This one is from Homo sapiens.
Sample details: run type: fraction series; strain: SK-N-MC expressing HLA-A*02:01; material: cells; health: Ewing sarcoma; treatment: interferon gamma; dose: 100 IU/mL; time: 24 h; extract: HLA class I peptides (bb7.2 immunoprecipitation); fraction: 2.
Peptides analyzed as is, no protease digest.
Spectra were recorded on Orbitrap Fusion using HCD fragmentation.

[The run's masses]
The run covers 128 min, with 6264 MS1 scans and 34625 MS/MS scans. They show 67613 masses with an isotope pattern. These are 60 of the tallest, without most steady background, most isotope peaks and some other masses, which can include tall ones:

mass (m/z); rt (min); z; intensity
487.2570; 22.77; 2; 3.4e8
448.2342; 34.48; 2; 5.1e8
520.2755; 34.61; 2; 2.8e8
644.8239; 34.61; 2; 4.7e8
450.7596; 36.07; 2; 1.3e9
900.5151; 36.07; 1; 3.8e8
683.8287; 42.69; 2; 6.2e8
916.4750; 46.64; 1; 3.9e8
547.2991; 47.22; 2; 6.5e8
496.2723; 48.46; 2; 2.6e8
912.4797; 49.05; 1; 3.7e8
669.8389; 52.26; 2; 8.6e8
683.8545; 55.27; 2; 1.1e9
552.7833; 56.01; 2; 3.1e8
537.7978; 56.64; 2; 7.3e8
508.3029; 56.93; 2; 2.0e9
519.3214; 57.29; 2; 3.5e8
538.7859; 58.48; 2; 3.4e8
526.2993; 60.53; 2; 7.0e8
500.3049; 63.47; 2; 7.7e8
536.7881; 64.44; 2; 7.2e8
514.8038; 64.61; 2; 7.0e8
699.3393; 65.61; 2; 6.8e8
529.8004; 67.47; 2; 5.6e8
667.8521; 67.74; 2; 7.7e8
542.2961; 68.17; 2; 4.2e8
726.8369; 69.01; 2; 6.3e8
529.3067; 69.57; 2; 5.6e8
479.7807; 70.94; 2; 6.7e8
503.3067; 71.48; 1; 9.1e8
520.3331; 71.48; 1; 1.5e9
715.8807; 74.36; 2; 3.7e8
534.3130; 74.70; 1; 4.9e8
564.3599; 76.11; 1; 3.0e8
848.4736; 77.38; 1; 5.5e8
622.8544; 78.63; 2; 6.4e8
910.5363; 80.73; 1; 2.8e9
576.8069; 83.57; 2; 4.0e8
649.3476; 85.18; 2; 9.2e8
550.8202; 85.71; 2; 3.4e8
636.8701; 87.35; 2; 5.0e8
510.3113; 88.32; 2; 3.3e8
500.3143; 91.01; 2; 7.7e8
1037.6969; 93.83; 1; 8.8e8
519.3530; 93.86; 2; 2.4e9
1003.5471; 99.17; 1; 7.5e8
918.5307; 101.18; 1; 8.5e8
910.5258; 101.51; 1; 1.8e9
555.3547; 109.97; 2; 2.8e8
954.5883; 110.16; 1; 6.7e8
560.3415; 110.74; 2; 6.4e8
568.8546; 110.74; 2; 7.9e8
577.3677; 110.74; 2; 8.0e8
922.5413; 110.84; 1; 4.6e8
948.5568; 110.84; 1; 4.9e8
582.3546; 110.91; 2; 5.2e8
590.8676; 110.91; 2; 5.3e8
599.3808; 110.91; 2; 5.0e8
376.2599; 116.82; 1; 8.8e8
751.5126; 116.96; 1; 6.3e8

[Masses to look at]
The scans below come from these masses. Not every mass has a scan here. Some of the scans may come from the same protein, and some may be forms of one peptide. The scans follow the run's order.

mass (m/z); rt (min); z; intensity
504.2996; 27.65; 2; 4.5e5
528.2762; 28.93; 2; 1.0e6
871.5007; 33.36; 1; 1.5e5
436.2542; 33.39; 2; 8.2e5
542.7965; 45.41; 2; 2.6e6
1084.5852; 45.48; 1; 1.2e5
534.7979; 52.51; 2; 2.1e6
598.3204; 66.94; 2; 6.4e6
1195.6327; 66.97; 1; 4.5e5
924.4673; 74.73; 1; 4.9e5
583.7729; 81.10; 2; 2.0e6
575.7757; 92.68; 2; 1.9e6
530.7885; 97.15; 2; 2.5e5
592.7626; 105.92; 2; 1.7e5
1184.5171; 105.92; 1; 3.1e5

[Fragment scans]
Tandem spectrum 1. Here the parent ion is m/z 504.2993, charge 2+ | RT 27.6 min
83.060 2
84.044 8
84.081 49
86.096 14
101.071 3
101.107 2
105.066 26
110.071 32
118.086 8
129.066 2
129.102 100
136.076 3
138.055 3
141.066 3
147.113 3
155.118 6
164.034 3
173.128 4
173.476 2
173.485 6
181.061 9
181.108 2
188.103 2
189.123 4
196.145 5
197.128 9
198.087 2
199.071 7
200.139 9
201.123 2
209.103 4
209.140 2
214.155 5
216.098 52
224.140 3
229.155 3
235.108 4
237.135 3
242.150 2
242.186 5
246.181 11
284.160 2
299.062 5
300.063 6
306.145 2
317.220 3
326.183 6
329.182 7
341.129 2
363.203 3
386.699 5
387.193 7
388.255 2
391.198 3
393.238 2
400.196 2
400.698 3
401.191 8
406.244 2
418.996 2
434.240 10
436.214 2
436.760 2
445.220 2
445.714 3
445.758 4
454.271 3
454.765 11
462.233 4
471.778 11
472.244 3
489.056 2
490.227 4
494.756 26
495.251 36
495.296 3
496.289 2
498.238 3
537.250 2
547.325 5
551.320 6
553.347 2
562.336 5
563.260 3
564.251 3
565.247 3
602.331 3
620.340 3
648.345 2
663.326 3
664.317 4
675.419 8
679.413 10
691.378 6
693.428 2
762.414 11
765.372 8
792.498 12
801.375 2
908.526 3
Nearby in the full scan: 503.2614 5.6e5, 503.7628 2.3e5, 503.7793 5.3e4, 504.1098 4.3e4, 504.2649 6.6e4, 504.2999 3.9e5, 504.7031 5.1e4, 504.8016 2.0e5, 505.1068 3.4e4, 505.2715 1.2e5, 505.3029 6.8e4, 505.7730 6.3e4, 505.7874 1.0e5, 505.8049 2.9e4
First choice: SQIKYAAKV (prob. 0.99)
Source protein: Antizyme inhibitor 1 (AZIN1, O14977)
Assignments:
m/z 84.044: imm Q-NH3
m/z 84.081: imm K-NH3
m/z 86.096: imm L/I
m/z 101.071: imm Q
m/z 101.107: imm K
m/z 118.086: y1
m/z 136.076: imm Y
m/z 188.103: a2
m/z 198.087: b2-H2O
m/z 199.071: b2-NH3
m/z 216.098: b2
m/z 229.155: y2-NH3
m/z 246.181: y2
m/z 306.145: int(YAA)
m/z 317.220: y3
m/z 329.182: b3
m/z 363.203: int(KYA)
m/z 388.255: y4
m/z 434.240: int(KYAA)
m/z 445.758: b8^2
m/z 495.296: precursor-H2O^2
m/z 551.320: y5
m/z 602.331: b5-H2O
m/z 620.340: b5
m/z 679.413: y6
m/z 691.378: b6
m/z 762.414: b7
m/z 792.498: y7

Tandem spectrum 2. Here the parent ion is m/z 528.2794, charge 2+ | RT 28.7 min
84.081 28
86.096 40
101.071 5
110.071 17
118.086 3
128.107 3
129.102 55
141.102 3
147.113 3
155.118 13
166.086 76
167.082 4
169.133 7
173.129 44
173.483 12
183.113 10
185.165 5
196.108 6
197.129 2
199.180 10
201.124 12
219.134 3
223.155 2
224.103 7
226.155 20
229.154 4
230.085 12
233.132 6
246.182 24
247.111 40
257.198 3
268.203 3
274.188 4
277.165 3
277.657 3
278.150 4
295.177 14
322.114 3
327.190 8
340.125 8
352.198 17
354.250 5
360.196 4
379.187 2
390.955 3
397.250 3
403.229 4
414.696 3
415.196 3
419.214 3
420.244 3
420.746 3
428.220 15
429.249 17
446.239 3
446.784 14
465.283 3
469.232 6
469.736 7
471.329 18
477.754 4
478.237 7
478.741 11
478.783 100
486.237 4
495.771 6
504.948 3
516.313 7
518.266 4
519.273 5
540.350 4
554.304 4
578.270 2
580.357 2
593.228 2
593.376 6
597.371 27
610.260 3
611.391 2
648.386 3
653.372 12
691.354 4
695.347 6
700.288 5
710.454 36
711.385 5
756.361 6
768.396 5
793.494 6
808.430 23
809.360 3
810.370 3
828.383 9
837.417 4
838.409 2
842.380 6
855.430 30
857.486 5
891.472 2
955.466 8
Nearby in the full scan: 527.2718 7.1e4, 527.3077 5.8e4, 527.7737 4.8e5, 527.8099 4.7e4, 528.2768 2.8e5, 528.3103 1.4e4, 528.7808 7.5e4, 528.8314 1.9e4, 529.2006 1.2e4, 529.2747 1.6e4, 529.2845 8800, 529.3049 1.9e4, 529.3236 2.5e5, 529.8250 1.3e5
First choice: TVSDHIERV (prob. 0.99)
Source protein: Phosphorylase b kinase regulatory subunit beta (PHKB, Q93100)
Assignments:
m/z 86.096: imm L/I
m/z 110.071: imm H
m/z 118.086: y1
m/z 173.129: a2
m/z 183.113: b2-H2O
m/z 201.124: b2
m/z 274.188: y2
m/z 322.114: int(SDH-H2O)
m/z 327.190: y5^2
m/z 340.125: int(SDH)
m/z 403.229: y3
m/z 419.214: y7-H2O^2
m/z 428.220: y7^2
m/z 469.736: b8^2
m/z 477.754: y8^2
m/z 516.313: y4
m/z 519.273: precursor-H2O^2
m/z 653.372: y5
m/z 768.396: y6
m/z 837.417: y7-H2O
m/z 838.409: y7-NH3
m/z 855.430: y7

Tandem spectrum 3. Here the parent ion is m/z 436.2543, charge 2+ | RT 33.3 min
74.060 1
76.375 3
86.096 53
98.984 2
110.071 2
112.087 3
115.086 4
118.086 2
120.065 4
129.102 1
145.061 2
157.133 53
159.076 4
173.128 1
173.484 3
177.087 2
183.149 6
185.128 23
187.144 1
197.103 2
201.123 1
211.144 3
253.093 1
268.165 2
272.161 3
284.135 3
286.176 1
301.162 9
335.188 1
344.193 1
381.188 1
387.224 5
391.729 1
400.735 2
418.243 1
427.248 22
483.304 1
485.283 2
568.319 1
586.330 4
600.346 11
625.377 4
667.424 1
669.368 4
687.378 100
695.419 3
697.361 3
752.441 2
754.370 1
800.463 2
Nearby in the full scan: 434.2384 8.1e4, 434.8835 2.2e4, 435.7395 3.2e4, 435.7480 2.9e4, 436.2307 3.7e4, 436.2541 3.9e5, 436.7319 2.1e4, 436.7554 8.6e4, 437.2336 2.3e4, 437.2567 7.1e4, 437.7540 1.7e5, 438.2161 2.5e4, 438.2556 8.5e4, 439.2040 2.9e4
First choice: ALSGRPLGT (prob. 0.99)
Source protein: NADH dehydrogenase [ubiquinone] 1 beta subcomplex subunit 5, mitochondrial (NDUFB5, O43674)
Assignments:
m/z 74.060: imm T
m/z 86.096: imm L/I
m/z 112.087: imm R-NH3
m/z 120.065: y1
m/z 145.061: int(SG)
m/z 157.133: a2
m/z 159.076: y2-H2O
m/z 173.128: int(LS-CO)
m/z 177.087: y2
m/z 183.149: int(PL-CO)
m/z 185.128: b2
m/z 201.123: int(LS)
m/z 211.144: int(PL)
m/z 268.165: int(PLG)
m/z 272.161: b3
m/z 301.162: int(SGR)
m/z 335.188: y7-H2O^2
m/z 344.193: y7^2
m/z 387.224: y4
m/z 391.729: y8-H2O^2
m/z 400.735: y8^2
m/z 427.248: precursor-H2O^2
m/z 485.283: b5
m/z 600.346: y6
m/z 667.424: a7
m/z 669.368: y7-H2O
m/z 687.378: y7
m/z 695.419: b7
m/z 752.441: b8
m/z 800.463: y8

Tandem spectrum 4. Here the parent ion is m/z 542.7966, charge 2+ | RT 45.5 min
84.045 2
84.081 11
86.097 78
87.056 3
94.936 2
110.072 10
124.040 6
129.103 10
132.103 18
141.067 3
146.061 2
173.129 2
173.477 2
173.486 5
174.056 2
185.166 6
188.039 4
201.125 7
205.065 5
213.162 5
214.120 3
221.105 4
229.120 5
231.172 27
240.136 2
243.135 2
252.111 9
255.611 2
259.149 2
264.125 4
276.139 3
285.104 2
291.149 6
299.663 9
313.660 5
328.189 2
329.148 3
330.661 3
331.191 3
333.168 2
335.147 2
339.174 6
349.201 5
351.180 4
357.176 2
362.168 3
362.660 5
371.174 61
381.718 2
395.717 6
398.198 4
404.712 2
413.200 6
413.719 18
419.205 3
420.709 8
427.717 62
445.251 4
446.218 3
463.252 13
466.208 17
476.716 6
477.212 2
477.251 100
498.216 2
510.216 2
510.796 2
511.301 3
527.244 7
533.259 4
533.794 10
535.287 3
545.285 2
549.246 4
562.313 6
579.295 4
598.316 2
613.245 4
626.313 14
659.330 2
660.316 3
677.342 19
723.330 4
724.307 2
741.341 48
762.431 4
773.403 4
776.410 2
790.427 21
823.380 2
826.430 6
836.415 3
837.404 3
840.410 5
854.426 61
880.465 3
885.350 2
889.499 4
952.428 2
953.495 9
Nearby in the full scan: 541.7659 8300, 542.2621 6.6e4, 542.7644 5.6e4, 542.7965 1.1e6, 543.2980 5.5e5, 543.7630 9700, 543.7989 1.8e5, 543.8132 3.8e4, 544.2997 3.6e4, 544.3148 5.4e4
First choice: KM[Oxidation]HNVDIVL (prob. 0.99)
Source protein: Abnormal spindle-like microcephaly-associated protein (ASPM, Q8IZT6)
Assignments:
m/z 84.081: imm K-NH3
m/z 86.097: imm L/I
m/z 87.056: imm N
m/z 110.072: imm H
m/z 132.103: y1
m/z 201.125: int(DI-CO)
m/z 213.162: y2-H2O
m/z 214.120: int(NV)
m/z 229.120: int(DI)
m/z 231.172: y2
m/z 252.111: int(HN)
m/z 255.611: b4-NH3^2
m/z 264.125: b4^2
m/z 276.139: b2
m/z 285.104: int(M[Oxidation]H)
m/z 313.660: b5^2
m/z 328.189: int(VDI)
m/z 329.148: int(NVD)
m/z 349.201: b3-CH4SO
m/z 351.180: int(HNV)
m/z 362.168: b6-H2O^2
m/z 362.660: b6-NH3^2
m/z 371.174: b6^2
m/z 413.200: b3
m/z 419.205: b7-NH3^2
m/z 427.717: b7^2
m/z 466.208: int(HNVD)
m/z 477.251: b8^2
m/z 498.216: int(M[Oxidation]HNV)
m/z 510.216: b4-NH3
m/z 510.796: precursor-CH4SO^2
m/z 527.244: b4
m/z 533.794: precursor-H2O^2
m/z 562.313: b5-CH4SO
m/z 598.316: a5
m/z 626.313: b5
m/z 677.342: b6-CH4SO
m/z 723.330: b6-H2O
m/z 724.307: b6-NH3
m/z 741.341: b6
m/z 790.427: b7-CH4SO
m/z 826.430: a7
m/z 836.415: b7-H2O
m/z 837.404: b7-NH3
m/z 854.426: b7
m/z 889.499: b8-CH4SO
m/z 953.495: b8

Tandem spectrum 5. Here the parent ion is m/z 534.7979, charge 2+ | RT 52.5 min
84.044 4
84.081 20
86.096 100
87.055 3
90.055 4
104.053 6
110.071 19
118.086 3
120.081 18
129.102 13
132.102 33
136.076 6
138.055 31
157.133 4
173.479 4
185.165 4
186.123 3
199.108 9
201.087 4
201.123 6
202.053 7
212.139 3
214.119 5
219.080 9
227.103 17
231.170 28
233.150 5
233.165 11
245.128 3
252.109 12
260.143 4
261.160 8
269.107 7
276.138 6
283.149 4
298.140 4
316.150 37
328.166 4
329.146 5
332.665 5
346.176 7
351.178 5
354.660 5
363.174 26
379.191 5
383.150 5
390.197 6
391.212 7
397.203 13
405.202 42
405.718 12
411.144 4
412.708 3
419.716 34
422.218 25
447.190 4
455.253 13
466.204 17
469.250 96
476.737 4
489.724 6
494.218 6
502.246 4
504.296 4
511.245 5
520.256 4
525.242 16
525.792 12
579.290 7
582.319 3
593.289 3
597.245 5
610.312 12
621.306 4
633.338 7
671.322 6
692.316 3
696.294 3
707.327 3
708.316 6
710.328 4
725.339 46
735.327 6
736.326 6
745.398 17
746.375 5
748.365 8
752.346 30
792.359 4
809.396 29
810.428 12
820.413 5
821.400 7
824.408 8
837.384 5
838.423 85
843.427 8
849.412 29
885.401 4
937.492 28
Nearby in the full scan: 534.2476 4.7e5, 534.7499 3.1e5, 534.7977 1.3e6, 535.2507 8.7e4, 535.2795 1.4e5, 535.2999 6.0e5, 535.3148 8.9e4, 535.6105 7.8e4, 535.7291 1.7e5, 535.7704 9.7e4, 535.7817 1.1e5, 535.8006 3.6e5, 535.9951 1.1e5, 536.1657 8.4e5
Relative to scan 4, this peptide measures about 16.00 Da lighter. Shared peaks include that scan's y1 and y2. Moved by the same mass: that scan's b2 to 260.143, b3 to 397.203, b4 to 511.245, b5 to 610.312, b6 to 725.339.
First choice: KMHNVDIVL (prob. 0.99)
Source protein: Abnormal spindle-like microcephaly-associated protein (ASPM, Q8IZT6)
Assignments:
m/z 84.081: imm K-NH3
m/z 86.096: imm L/I
m/z 87.055: imm N
m/z 104.053: imm M
m/z 110.071: imm H
m/z 132.102: y1
m/z 186.123: int(NV-CO)
m/z 214.119: int(NV)
m/z 231.170: y2
m/z 252.109: int(HN)
m/z 260.143: b2
m/z 269.107: int(MH)
m/z 329.146: int(NVD)
m/z 351.178: int(HNV)
m/z 354.660: b6-NH3^2
m/z 363.174: b6^2
m/z 379.191: b3-H2O
m/z 383.150: int(MHN)
m/z 397.203: b3
m/z 419.716: b7^2
m/z 466.204: int(HNVD)
m/z 469.250: b8^2
m/z 494.218: b4-NH3
m/z 511.245: b4
m/z 525.792: precursor-H2O^2
m/z 582.319: a5
m/z 593.289: b5-NH3
m/z 610.312: b5
m/z 707.327: b6-H2O
m/z 708.316: b6-NH3
m/z 725.339: b6
m/z 810.428: a7
m/z 820.413: b7-H2O
m/z 821.400: b7-NH3
m/z 838.423: b7
m/z 937.492: b8
Probably mixed in: KM[Oxidation]PFTMPEA (2+), giving y1 90.055, b2 276.138, y3 316.150, y4 447.190, b4 520.256, b5 621.306, b6 752.346, y7 792.359

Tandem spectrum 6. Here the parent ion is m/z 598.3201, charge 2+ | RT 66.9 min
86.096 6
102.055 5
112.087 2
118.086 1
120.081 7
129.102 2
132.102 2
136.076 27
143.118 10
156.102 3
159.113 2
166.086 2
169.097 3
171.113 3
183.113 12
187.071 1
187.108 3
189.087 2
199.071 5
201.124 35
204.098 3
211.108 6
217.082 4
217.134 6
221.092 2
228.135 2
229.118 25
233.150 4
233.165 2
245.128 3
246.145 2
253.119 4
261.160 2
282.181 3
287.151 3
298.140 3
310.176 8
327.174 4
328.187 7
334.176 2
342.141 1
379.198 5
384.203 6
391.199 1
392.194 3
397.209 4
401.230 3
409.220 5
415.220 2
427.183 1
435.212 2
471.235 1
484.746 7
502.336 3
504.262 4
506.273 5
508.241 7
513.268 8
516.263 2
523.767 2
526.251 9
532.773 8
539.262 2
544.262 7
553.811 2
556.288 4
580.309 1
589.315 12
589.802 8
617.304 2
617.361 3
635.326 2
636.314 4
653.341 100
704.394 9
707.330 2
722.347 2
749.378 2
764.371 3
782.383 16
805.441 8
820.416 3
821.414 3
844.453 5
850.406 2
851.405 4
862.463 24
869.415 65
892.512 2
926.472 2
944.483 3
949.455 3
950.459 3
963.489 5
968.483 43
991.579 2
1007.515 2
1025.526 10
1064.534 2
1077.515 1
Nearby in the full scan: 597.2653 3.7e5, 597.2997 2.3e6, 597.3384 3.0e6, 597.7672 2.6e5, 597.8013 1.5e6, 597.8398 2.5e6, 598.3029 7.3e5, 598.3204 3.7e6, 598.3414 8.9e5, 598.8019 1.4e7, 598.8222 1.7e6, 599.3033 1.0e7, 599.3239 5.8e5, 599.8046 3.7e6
First choice: GLYGTSDRLTL (prob. 0.99)
Source protein: F-box/LRR-repeat protein 6 (FBXL6, Q8N531)
Assignments:
m/z 86.096: imm L/I
m/z 112.087: imm R-NH3
m/z 132.102: y1
m/z 136.076: imm Y
m/z 143.118: a2
m/z 171.113: b2
m/z 233.150: y2
m/z 334.176: b3
m/z 391.199: b4
m/z 502.336: y4
m/z 504.262: y9-H2O^2
m/z 513.268: y9^2
m/z 523.767: b10-H2O^2
m/z 532.773: b10^2
m/z 589.315: precursor-H2O^2
m/z 589.802: precursor-NH3^2
m/z 617.361: y5
m/z 704.394: y6
m/z 805.441: y7
m/z 844.453: y8-H2O
m/z 850.406: b8
m/z 862.463: y8
m/z 963.489: b9
m/z 1007.515: y9-H2O
m/z 1025.526: y9
m/z 1064.534: b10
Probably mixed in: EVVSEPFRSF (2+), giving y1 166.086, b2 229.118, y2 253.119, b3 328.187, y3 409.220, b4 415.220, b5 544.262, y4 556.288, y5 653.341, y6 782.383, y7 869.415, b8 944.483, y8 968.483

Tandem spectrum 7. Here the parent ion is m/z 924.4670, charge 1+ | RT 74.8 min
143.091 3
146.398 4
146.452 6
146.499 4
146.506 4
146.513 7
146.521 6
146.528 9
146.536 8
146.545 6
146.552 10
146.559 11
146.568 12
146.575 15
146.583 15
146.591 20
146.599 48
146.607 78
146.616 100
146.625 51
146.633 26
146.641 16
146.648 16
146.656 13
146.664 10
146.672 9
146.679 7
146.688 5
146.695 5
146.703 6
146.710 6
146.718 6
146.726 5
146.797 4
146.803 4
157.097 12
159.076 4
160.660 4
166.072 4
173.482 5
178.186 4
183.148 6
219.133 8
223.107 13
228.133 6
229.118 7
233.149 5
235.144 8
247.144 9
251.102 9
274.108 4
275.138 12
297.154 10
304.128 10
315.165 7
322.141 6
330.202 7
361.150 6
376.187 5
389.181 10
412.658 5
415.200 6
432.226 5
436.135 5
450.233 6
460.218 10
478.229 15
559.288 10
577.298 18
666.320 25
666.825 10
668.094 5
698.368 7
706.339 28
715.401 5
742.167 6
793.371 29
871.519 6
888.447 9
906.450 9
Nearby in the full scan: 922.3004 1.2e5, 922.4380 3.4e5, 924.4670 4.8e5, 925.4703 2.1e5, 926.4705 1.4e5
First choice: GVASYVESI (prob. 0.99)
Source protein: Ethanolaminephosphotransferase 1 (SELENOI, Q9C0D9)
Assignments:
m/z 157.097: b2
m/z 219.133: y2
m/z 228.133: b3
m/z 297.154: b4-H2O
m/z 315.165: b4
m/z 450.233: a5
m/z 460.218: b5-H2O
m/z 478.229: b5
m/z 559.288: b6-H2O
m/z 577.298: b6
m/z 706.339: b7
m/z 793.371: b8
m/z 906.450: precursor-H2O

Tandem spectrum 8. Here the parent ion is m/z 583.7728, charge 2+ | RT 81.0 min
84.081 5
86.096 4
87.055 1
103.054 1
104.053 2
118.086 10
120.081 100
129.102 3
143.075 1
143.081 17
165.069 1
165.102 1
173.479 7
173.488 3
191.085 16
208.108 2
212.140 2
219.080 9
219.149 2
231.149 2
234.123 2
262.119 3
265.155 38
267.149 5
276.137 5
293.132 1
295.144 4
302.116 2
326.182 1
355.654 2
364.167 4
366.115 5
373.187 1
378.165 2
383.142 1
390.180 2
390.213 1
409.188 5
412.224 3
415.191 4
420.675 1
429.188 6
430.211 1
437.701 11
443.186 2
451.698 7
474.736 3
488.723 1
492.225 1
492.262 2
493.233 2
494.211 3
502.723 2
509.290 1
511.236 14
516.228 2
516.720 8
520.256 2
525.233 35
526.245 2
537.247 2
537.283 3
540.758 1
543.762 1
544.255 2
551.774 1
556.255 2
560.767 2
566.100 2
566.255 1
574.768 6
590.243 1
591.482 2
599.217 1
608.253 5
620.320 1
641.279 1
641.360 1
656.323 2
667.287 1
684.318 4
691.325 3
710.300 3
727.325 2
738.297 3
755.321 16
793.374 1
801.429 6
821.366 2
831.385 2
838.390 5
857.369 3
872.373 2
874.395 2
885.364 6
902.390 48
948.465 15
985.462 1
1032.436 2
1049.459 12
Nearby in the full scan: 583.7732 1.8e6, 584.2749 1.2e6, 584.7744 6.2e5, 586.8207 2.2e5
First choice: SMM[Oxidation]KNFFFV (prob. 0.99)
Source protein: Antizyme inhibitor 1 (AZIN1, O14977)
Assignments:
m/z 84.081: imm K-NH3
m/z 87.055: imm N
m/z 104.053: imm M
m/z 118.086: y1
m/z 120.081: imm F
m/z 191.085: a2
m/z 219.080: b2
m/z 234.123: int(NF-CO)
m/z 262.119: int(NF)
m/z 265.155: y2
m/z 267.149: int(FF-CO)
m/z 276.137: int(M[Oxidation]K)
m/z 295.144: int(FF)
m/z 302.116: b3-CH4SO
m/z 366.115: b3
m/z 378.165: b6^2
m/z 390.180: int(M[Oxidation]KN)
m/z 390.213: int(KNF)
m/z 409.188: int(NFF)
m/z 412.224: y3
m/z 430.211: b4-CH4SO
m/z 443.186: b7-NH3^2
m/z 451.698: b7^2
m/z 474.736: y7^2
m/z 494.211: b4
m/z 516.228: b8-H2O^2
m/z 516.720: b8-NH3^2
m/z 525.233: b8^2
m/z 537.247: int(M[Oxidation]KNF)
m/z 537.283: int(KNFF)
m/z 544.255: b5-CH4SO
m/z 551.774: precursor-CH4SO^2
m/z 556.255: int(NFFF)
m/z 574.768: precursor-H2O^2
m/z 590.243: b5-H2O
m/z 608.253: b5
m/z 691.325: b6-CH4SO
m/z 727.325: a6
m/z 738.297: b6-NH3
m/z 755.321: b6
m/z 801.429: y6
m/z 838.390: b7-CH4SO
m/z 874.395: a7
m/z 885.364: b7-NH3
m/z 902.390: b7
m/z 948.465: y7
m/z 985.462: b8-CH4SO
m/z 1032.436: b8-NH3
m/z 1049.459: b8

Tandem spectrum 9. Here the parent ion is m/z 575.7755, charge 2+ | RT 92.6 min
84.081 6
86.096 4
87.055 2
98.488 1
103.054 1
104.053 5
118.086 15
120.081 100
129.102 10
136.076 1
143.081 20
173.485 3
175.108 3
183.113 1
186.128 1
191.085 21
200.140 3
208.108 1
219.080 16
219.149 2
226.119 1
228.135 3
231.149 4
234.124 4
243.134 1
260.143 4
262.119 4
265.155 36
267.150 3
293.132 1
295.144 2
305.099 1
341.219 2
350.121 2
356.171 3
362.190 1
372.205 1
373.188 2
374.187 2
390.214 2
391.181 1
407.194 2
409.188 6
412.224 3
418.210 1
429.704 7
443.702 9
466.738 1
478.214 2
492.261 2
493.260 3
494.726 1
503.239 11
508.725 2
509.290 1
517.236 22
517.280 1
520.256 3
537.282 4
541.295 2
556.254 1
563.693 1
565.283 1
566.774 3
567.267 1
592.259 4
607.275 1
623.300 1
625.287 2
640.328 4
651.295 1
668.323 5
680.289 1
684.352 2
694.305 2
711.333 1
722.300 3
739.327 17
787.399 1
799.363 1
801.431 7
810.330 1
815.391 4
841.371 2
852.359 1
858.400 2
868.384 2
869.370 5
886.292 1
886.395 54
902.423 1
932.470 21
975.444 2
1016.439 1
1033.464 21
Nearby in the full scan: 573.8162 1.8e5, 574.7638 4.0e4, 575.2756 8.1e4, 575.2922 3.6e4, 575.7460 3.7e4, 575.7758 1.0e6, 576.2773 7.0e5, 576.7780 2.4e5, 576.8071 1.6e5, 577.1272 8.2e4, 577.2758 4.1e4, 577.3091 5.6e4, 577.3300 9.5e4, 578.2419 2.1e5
Against scan 8, the neutral mass is about 15.99 Da lighter. Recurring here: that scan's b2, y1, y2, y3 and y6. Shifted by that mass: scan 8's b3 to 350.121, b4 to 478.214, b5 to 592.259, b6 to 739.327, b7 to 886.395.
First choice: SMMKNFFFV (prob. 0.99)
Source protein: Antizyme inhibitor 1 (AZIN1, O14977)
Assignments:
m/z 84.081: imm K-NH3
m/z 87.055: imm N
m/z 104.053: imm M
m/z 118.086: y1
m/z 120.081: imm F
m/z 191.085: a2
m/z 219.080: b2
m/z 234.124: int(NF-CO)
m/z 260.143: int(MK)
m/z 262.119: int(NF)
m/z 265.155: y2
m/z 267.150: int(FF-CO)
m/z 295.144: int(FF)
m/z 350.121: b3
m/z 374.187: int(MKN)
m/z 390.214: int(KNF)
m/z 391.181: int(MMK)
m/z 409.188: int(NFF)
m/z 412.224: y3
m/z 443.702: b7^2
m/z 466.738: y7^2
m/z 478.214: b4
m/z 508.725: b8-NH3^2
m/z 517.236: b8^2
m/z 537.282: int(KNFF)
m/z 556.254: int(NFFF)
m/z 566.774: precursor-H2O^2
m/z 567.267: precursor-NH3^2
m/z 592.259: b5
m/z 711.333: a6
m/z 722.300: b6-NH3
m/z 739.327: b6
m/z 801.431: y6
m/z 858.400: a7
m/z 868.384: b7-H2O
m/z 869.370: b7-NH3
m/z 886.395: b7
m/z 932.470: y7
m/z 1016.439: b8-NH3
m/z 1033.464: b8

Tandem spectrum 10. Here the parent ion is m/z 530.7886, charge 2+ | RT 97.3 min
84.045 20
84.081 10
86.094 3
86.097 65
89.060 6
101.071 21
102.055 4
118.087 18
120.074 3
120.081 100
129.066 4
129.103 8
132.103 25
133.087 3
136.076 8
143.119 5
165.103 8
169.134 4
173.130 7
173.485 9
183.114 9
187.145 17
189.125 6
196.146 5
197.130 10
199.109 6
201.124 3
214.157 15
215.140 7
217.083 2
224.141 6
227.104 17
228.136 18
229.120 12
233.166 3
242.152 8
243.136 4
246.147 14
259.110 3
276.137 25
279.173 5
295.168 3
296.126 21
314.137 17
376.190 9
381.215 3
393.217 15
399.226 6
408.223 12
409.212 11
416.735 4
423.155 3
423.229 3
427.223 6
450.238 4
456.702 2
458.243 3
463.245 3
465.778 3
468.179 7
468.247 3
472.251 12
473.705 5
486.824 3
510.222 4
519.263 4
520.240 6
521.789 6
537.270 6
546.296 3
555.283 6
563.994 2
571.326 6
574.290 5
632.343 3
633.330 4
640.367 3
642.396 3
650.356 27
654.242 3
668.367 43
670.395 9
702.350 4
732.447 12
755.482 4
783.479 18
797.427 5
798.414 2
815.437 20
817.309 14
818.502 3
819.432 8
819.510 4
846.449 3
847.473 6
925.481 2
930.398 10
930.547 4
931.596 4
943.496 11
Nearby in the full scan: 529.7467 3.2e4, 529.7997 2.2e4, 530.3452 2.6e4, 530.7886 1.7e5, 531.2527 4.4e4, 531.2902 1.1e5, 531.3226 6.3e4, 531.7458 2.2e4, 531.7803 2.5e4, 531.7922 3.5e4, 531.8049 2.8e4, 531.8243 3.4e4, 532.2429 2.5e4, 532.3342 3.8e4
First choice: QLPESIFQV (prob. 0.99)
Source protein: E3 ISG15--protein ligase HERC5 (HERC5, Q9UII4)
Assignments:
m/z 84.045: imm E-H2O
m/z 86.097: imm L/I
m/z 101.071: a1
m/z 102.055: imm E
m/z 118.087: y1
m/z 120.081: imm F
m/z 173.130: int(SI-CO)
m/z 183.114: int(SI-H2O)
m/z 199.109: int(PE-CO)
m/z 201.124: int(SI)
m/z 214.157: a2
m/z 217.083: int(ES)
m/z 224.141: b2-H2O
m/z 227.104: int(PE)
m/z 228.136: y2-H2O
m/z 229.120: y2-NH3
m/z 242.152: b2
m/z 246.147: y2
m/z 276.137: int(FQ)
m/z 296.126: int(PES-H2O)
m/z 314.137: int(PES)
m/z 376.190: y3-NH3
m/z 393.217: y3
m/z 427.223: int(LPES)
m/z 450.238: b4-H2O
m/z 468.247: b4
m/z 521.789: precursor-H2O^2
m/z 537.270: b5-H2O
m/z 555.283: b5
m/z 574.290: int(PESIF)
m/z 640.367: a6
m/z 650.356: b6-H2O
m/z 668.367: b6
m/z 702.350: int(PESIFQ)
m/z 797.427: b7-H2O
m/z 798.414: b7-NH3
m/z 815.437: b7
m/z 819.432: y7
m/z 925.481: b8-H2O
m/z 943.496: b8

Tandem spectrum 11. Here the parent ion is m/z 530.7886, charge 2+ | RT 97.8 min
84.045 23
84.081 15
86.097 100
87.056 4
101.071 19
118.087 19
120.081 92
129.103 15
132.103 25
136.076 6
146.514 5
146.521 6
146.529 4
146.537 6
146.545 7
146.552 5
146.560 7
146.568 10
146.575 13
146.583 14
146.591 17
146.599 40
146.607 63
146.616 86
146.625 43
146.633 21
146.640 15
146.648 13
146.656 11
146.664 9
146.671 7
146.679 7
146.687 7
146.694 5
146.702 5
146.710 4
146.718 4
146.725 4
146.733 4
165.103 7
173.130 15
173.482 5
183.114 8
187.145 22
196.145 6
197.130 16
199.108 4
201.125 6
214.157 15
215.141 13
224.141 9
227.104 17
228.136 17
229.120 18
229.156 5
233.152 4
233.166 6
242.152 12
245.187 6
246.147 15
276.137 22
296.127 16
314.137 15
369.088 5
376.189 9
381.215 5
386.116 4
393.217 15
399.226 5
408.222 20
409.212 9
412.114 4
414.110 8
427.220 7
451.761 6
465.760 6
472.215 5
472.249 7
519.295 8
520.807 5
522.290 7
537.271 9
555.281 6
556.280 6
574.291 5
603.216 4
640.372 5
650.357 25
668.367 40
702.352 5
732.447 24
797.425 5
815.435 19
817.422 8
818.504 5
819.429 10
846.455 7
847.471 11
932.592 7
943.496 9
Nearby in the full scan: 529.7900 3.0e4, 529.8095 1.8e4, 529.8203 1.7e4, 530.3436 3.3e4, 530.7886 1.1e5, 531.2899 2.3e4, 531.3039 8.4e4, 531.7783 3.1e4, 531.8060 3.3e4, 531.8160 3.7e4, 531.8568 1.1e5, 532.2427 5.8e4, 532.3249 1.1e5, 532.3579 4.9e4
Same precursor as scan 10 and at about the same time. The peaks in common include scan 10's b5, b6, b7, b8, y1, y2, y3 and y7.
First choice: QLPESIFQV (prob. 0.99)
Source protein: E3 ISG15--protein ligase HERC5 (HERC5, Q9UII4)
Assignments:
m/z 84.045: imm E-H2O
m/z 86.097: imm L/I
m/z 101.071: a1
m/z 118.087: y1
m/z 120.081: imm F
m/z 214.157: a2
m/z 224.141: b2-H2O
m/z 228.136: y2-H2O
m/z 229.120: y2-NH3
m/z 242.152: b2
m/z 246.147: y2
m/z 296.127: int(PES-H2O)
m/z 314.137: int(PES)
m/z 376.189: y3-NH3
m/z 393.217: y3
m/z 427.220: int(LPES)
m/z 537.271: b5-H2O
m/z 555.281: b5
m/z 574.291: int(PESIF)
m/z 640.372: a6
m/z 650.357: b6-H2O
m/z 668.367: b6
m/z 702.352: int(PESIFQ)
m/z 797.425: b7-H2O
m/z 815.435: b7
m/z 819.429: y7
m/z 943.496: b8

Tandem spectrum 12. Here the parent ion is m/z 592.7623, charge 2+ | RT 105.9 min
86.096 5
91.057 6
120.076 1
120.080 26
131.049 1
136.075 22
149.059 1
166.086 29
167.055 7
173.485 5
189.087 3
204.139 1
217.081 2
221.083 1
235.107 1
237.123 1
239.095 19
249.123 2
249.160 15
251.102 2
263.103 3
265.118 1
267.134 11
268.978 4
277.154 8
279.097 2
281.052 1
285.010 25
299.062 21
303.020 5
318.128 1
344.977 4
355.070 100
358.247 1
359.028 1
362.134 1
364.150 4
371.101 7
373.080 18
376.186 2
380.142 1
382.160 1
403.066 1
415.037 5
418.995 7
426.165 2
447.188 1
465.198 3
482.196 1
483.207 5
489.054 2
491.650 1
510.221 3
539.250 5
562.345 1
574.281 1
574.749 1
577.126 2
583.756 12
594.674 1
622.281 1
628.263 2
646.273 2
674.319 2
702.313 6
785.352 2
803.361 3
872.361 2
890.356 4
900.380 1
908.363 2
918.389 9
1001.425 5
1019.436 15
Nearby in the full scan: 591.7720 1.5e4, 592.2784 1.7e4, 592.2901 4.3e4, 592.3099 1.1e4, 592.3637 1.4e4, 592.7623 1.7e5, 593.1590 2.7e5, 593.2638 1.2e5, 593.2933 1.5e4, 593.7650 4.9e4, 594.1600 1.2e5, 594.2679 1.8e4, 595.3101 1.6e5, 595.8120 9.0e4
First choice: YLFDYTDTF (prob. 0.99)
Source protein: Bifunctional apoptosis regulator (BFAR, Q9NZS9)
Assignments:
m/z 86.096: imm L/I
m/z 120.080: imm F
m/z 136.075: imm Y
m/z 166.086: y1
m/z 189.087: int(TD-CO)
m/z 217.081: int(TD)
m/z 235.107: int(FD-CO)
m/z 237.123: int(YT-CO)
m/z 249.123: y2-H2O
m/z 249.160: a2
m/z 251.102: int(DY-CO)
m/z 263.103: int(FD)
m/z 265.118: int(YT)
m/z 267.134: y2
m/z 277.154: b2
m/z 279.097: int(DY)
m/z 318.128: int(TDT)
m/z 362.134: int(DYT-H2O)
m/z 364.150: y3-H2O
m/z 376.186: int(LFD)
m/z 380.142: int(DYT)
m/z 382.160: y3
m/z 426.165: int(FDY)
m/z 465.198: y4-H2O
m/z 483.207: y4
m/z 539.250: b4
m/z 583.756: precursor-H2O^2
m/z 628.263: y5-H2O
m/z 646.273: y5
m/z 674.319: a5
m/z 702.313: b5
m/z 785.352: b6-H2O
m/z 803.361: b6
m/z 890.356: y7-H2O
m/z 900.380: b7-H2O
m/z 908.363: y7
m/z 918.389: b7
m/z 1001.425: b8-H2O
m/z 1019.436: b8

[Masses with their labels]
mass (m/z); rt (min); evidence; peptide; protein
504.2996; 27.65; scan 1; SQIKYAAKV; AZIN1
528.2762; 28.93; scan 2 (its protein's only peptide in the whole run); TVSDHIERV; PHKB (rests on one peptide)
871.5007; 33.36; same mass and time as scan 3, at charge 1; ALSGRPLGT; NDUFB5
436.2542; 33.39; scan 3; ALSGRPLGT; NDUFB5
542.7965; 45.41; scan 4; KM[Oxidation]HNVDIVL; ASPM
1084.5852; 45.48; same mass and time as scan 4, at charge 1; KM[Oxidation]HNVDIVL; ASPM
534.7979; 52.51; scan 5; KMHNVDIVL; ASPM
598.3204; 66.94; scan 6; GLYGTSDRLTL; FBXL6
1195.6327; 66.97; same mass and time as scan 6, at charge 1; GLYGTSDRLTL; FBXL6
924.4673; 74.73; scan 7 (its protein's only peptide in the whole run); GVASYVESI; SELENOI (rests on one peptide)
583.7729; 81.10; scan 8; SMM[Oxidation]KNFFFV; AZIN1
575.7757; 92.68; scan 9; SMMKNFFFV; AZIN1
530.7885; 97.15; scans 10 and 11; QLPESIFQV; HERC5
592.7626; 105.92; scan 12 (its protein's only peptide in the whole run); YLFDYTDTF; BFAR (rests on one peptide)
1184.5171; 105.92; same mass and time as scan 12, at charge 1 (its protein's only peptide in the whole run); YLFDYTDTF; BFAR (rests on one peptide)

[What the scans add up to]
- Scans 1, 8 and 9: 2 peptides of Antizyme inhibitor 1 (AZIN1, O14977). These scans cover residues 118-126 and 424-432 of its 448 residues.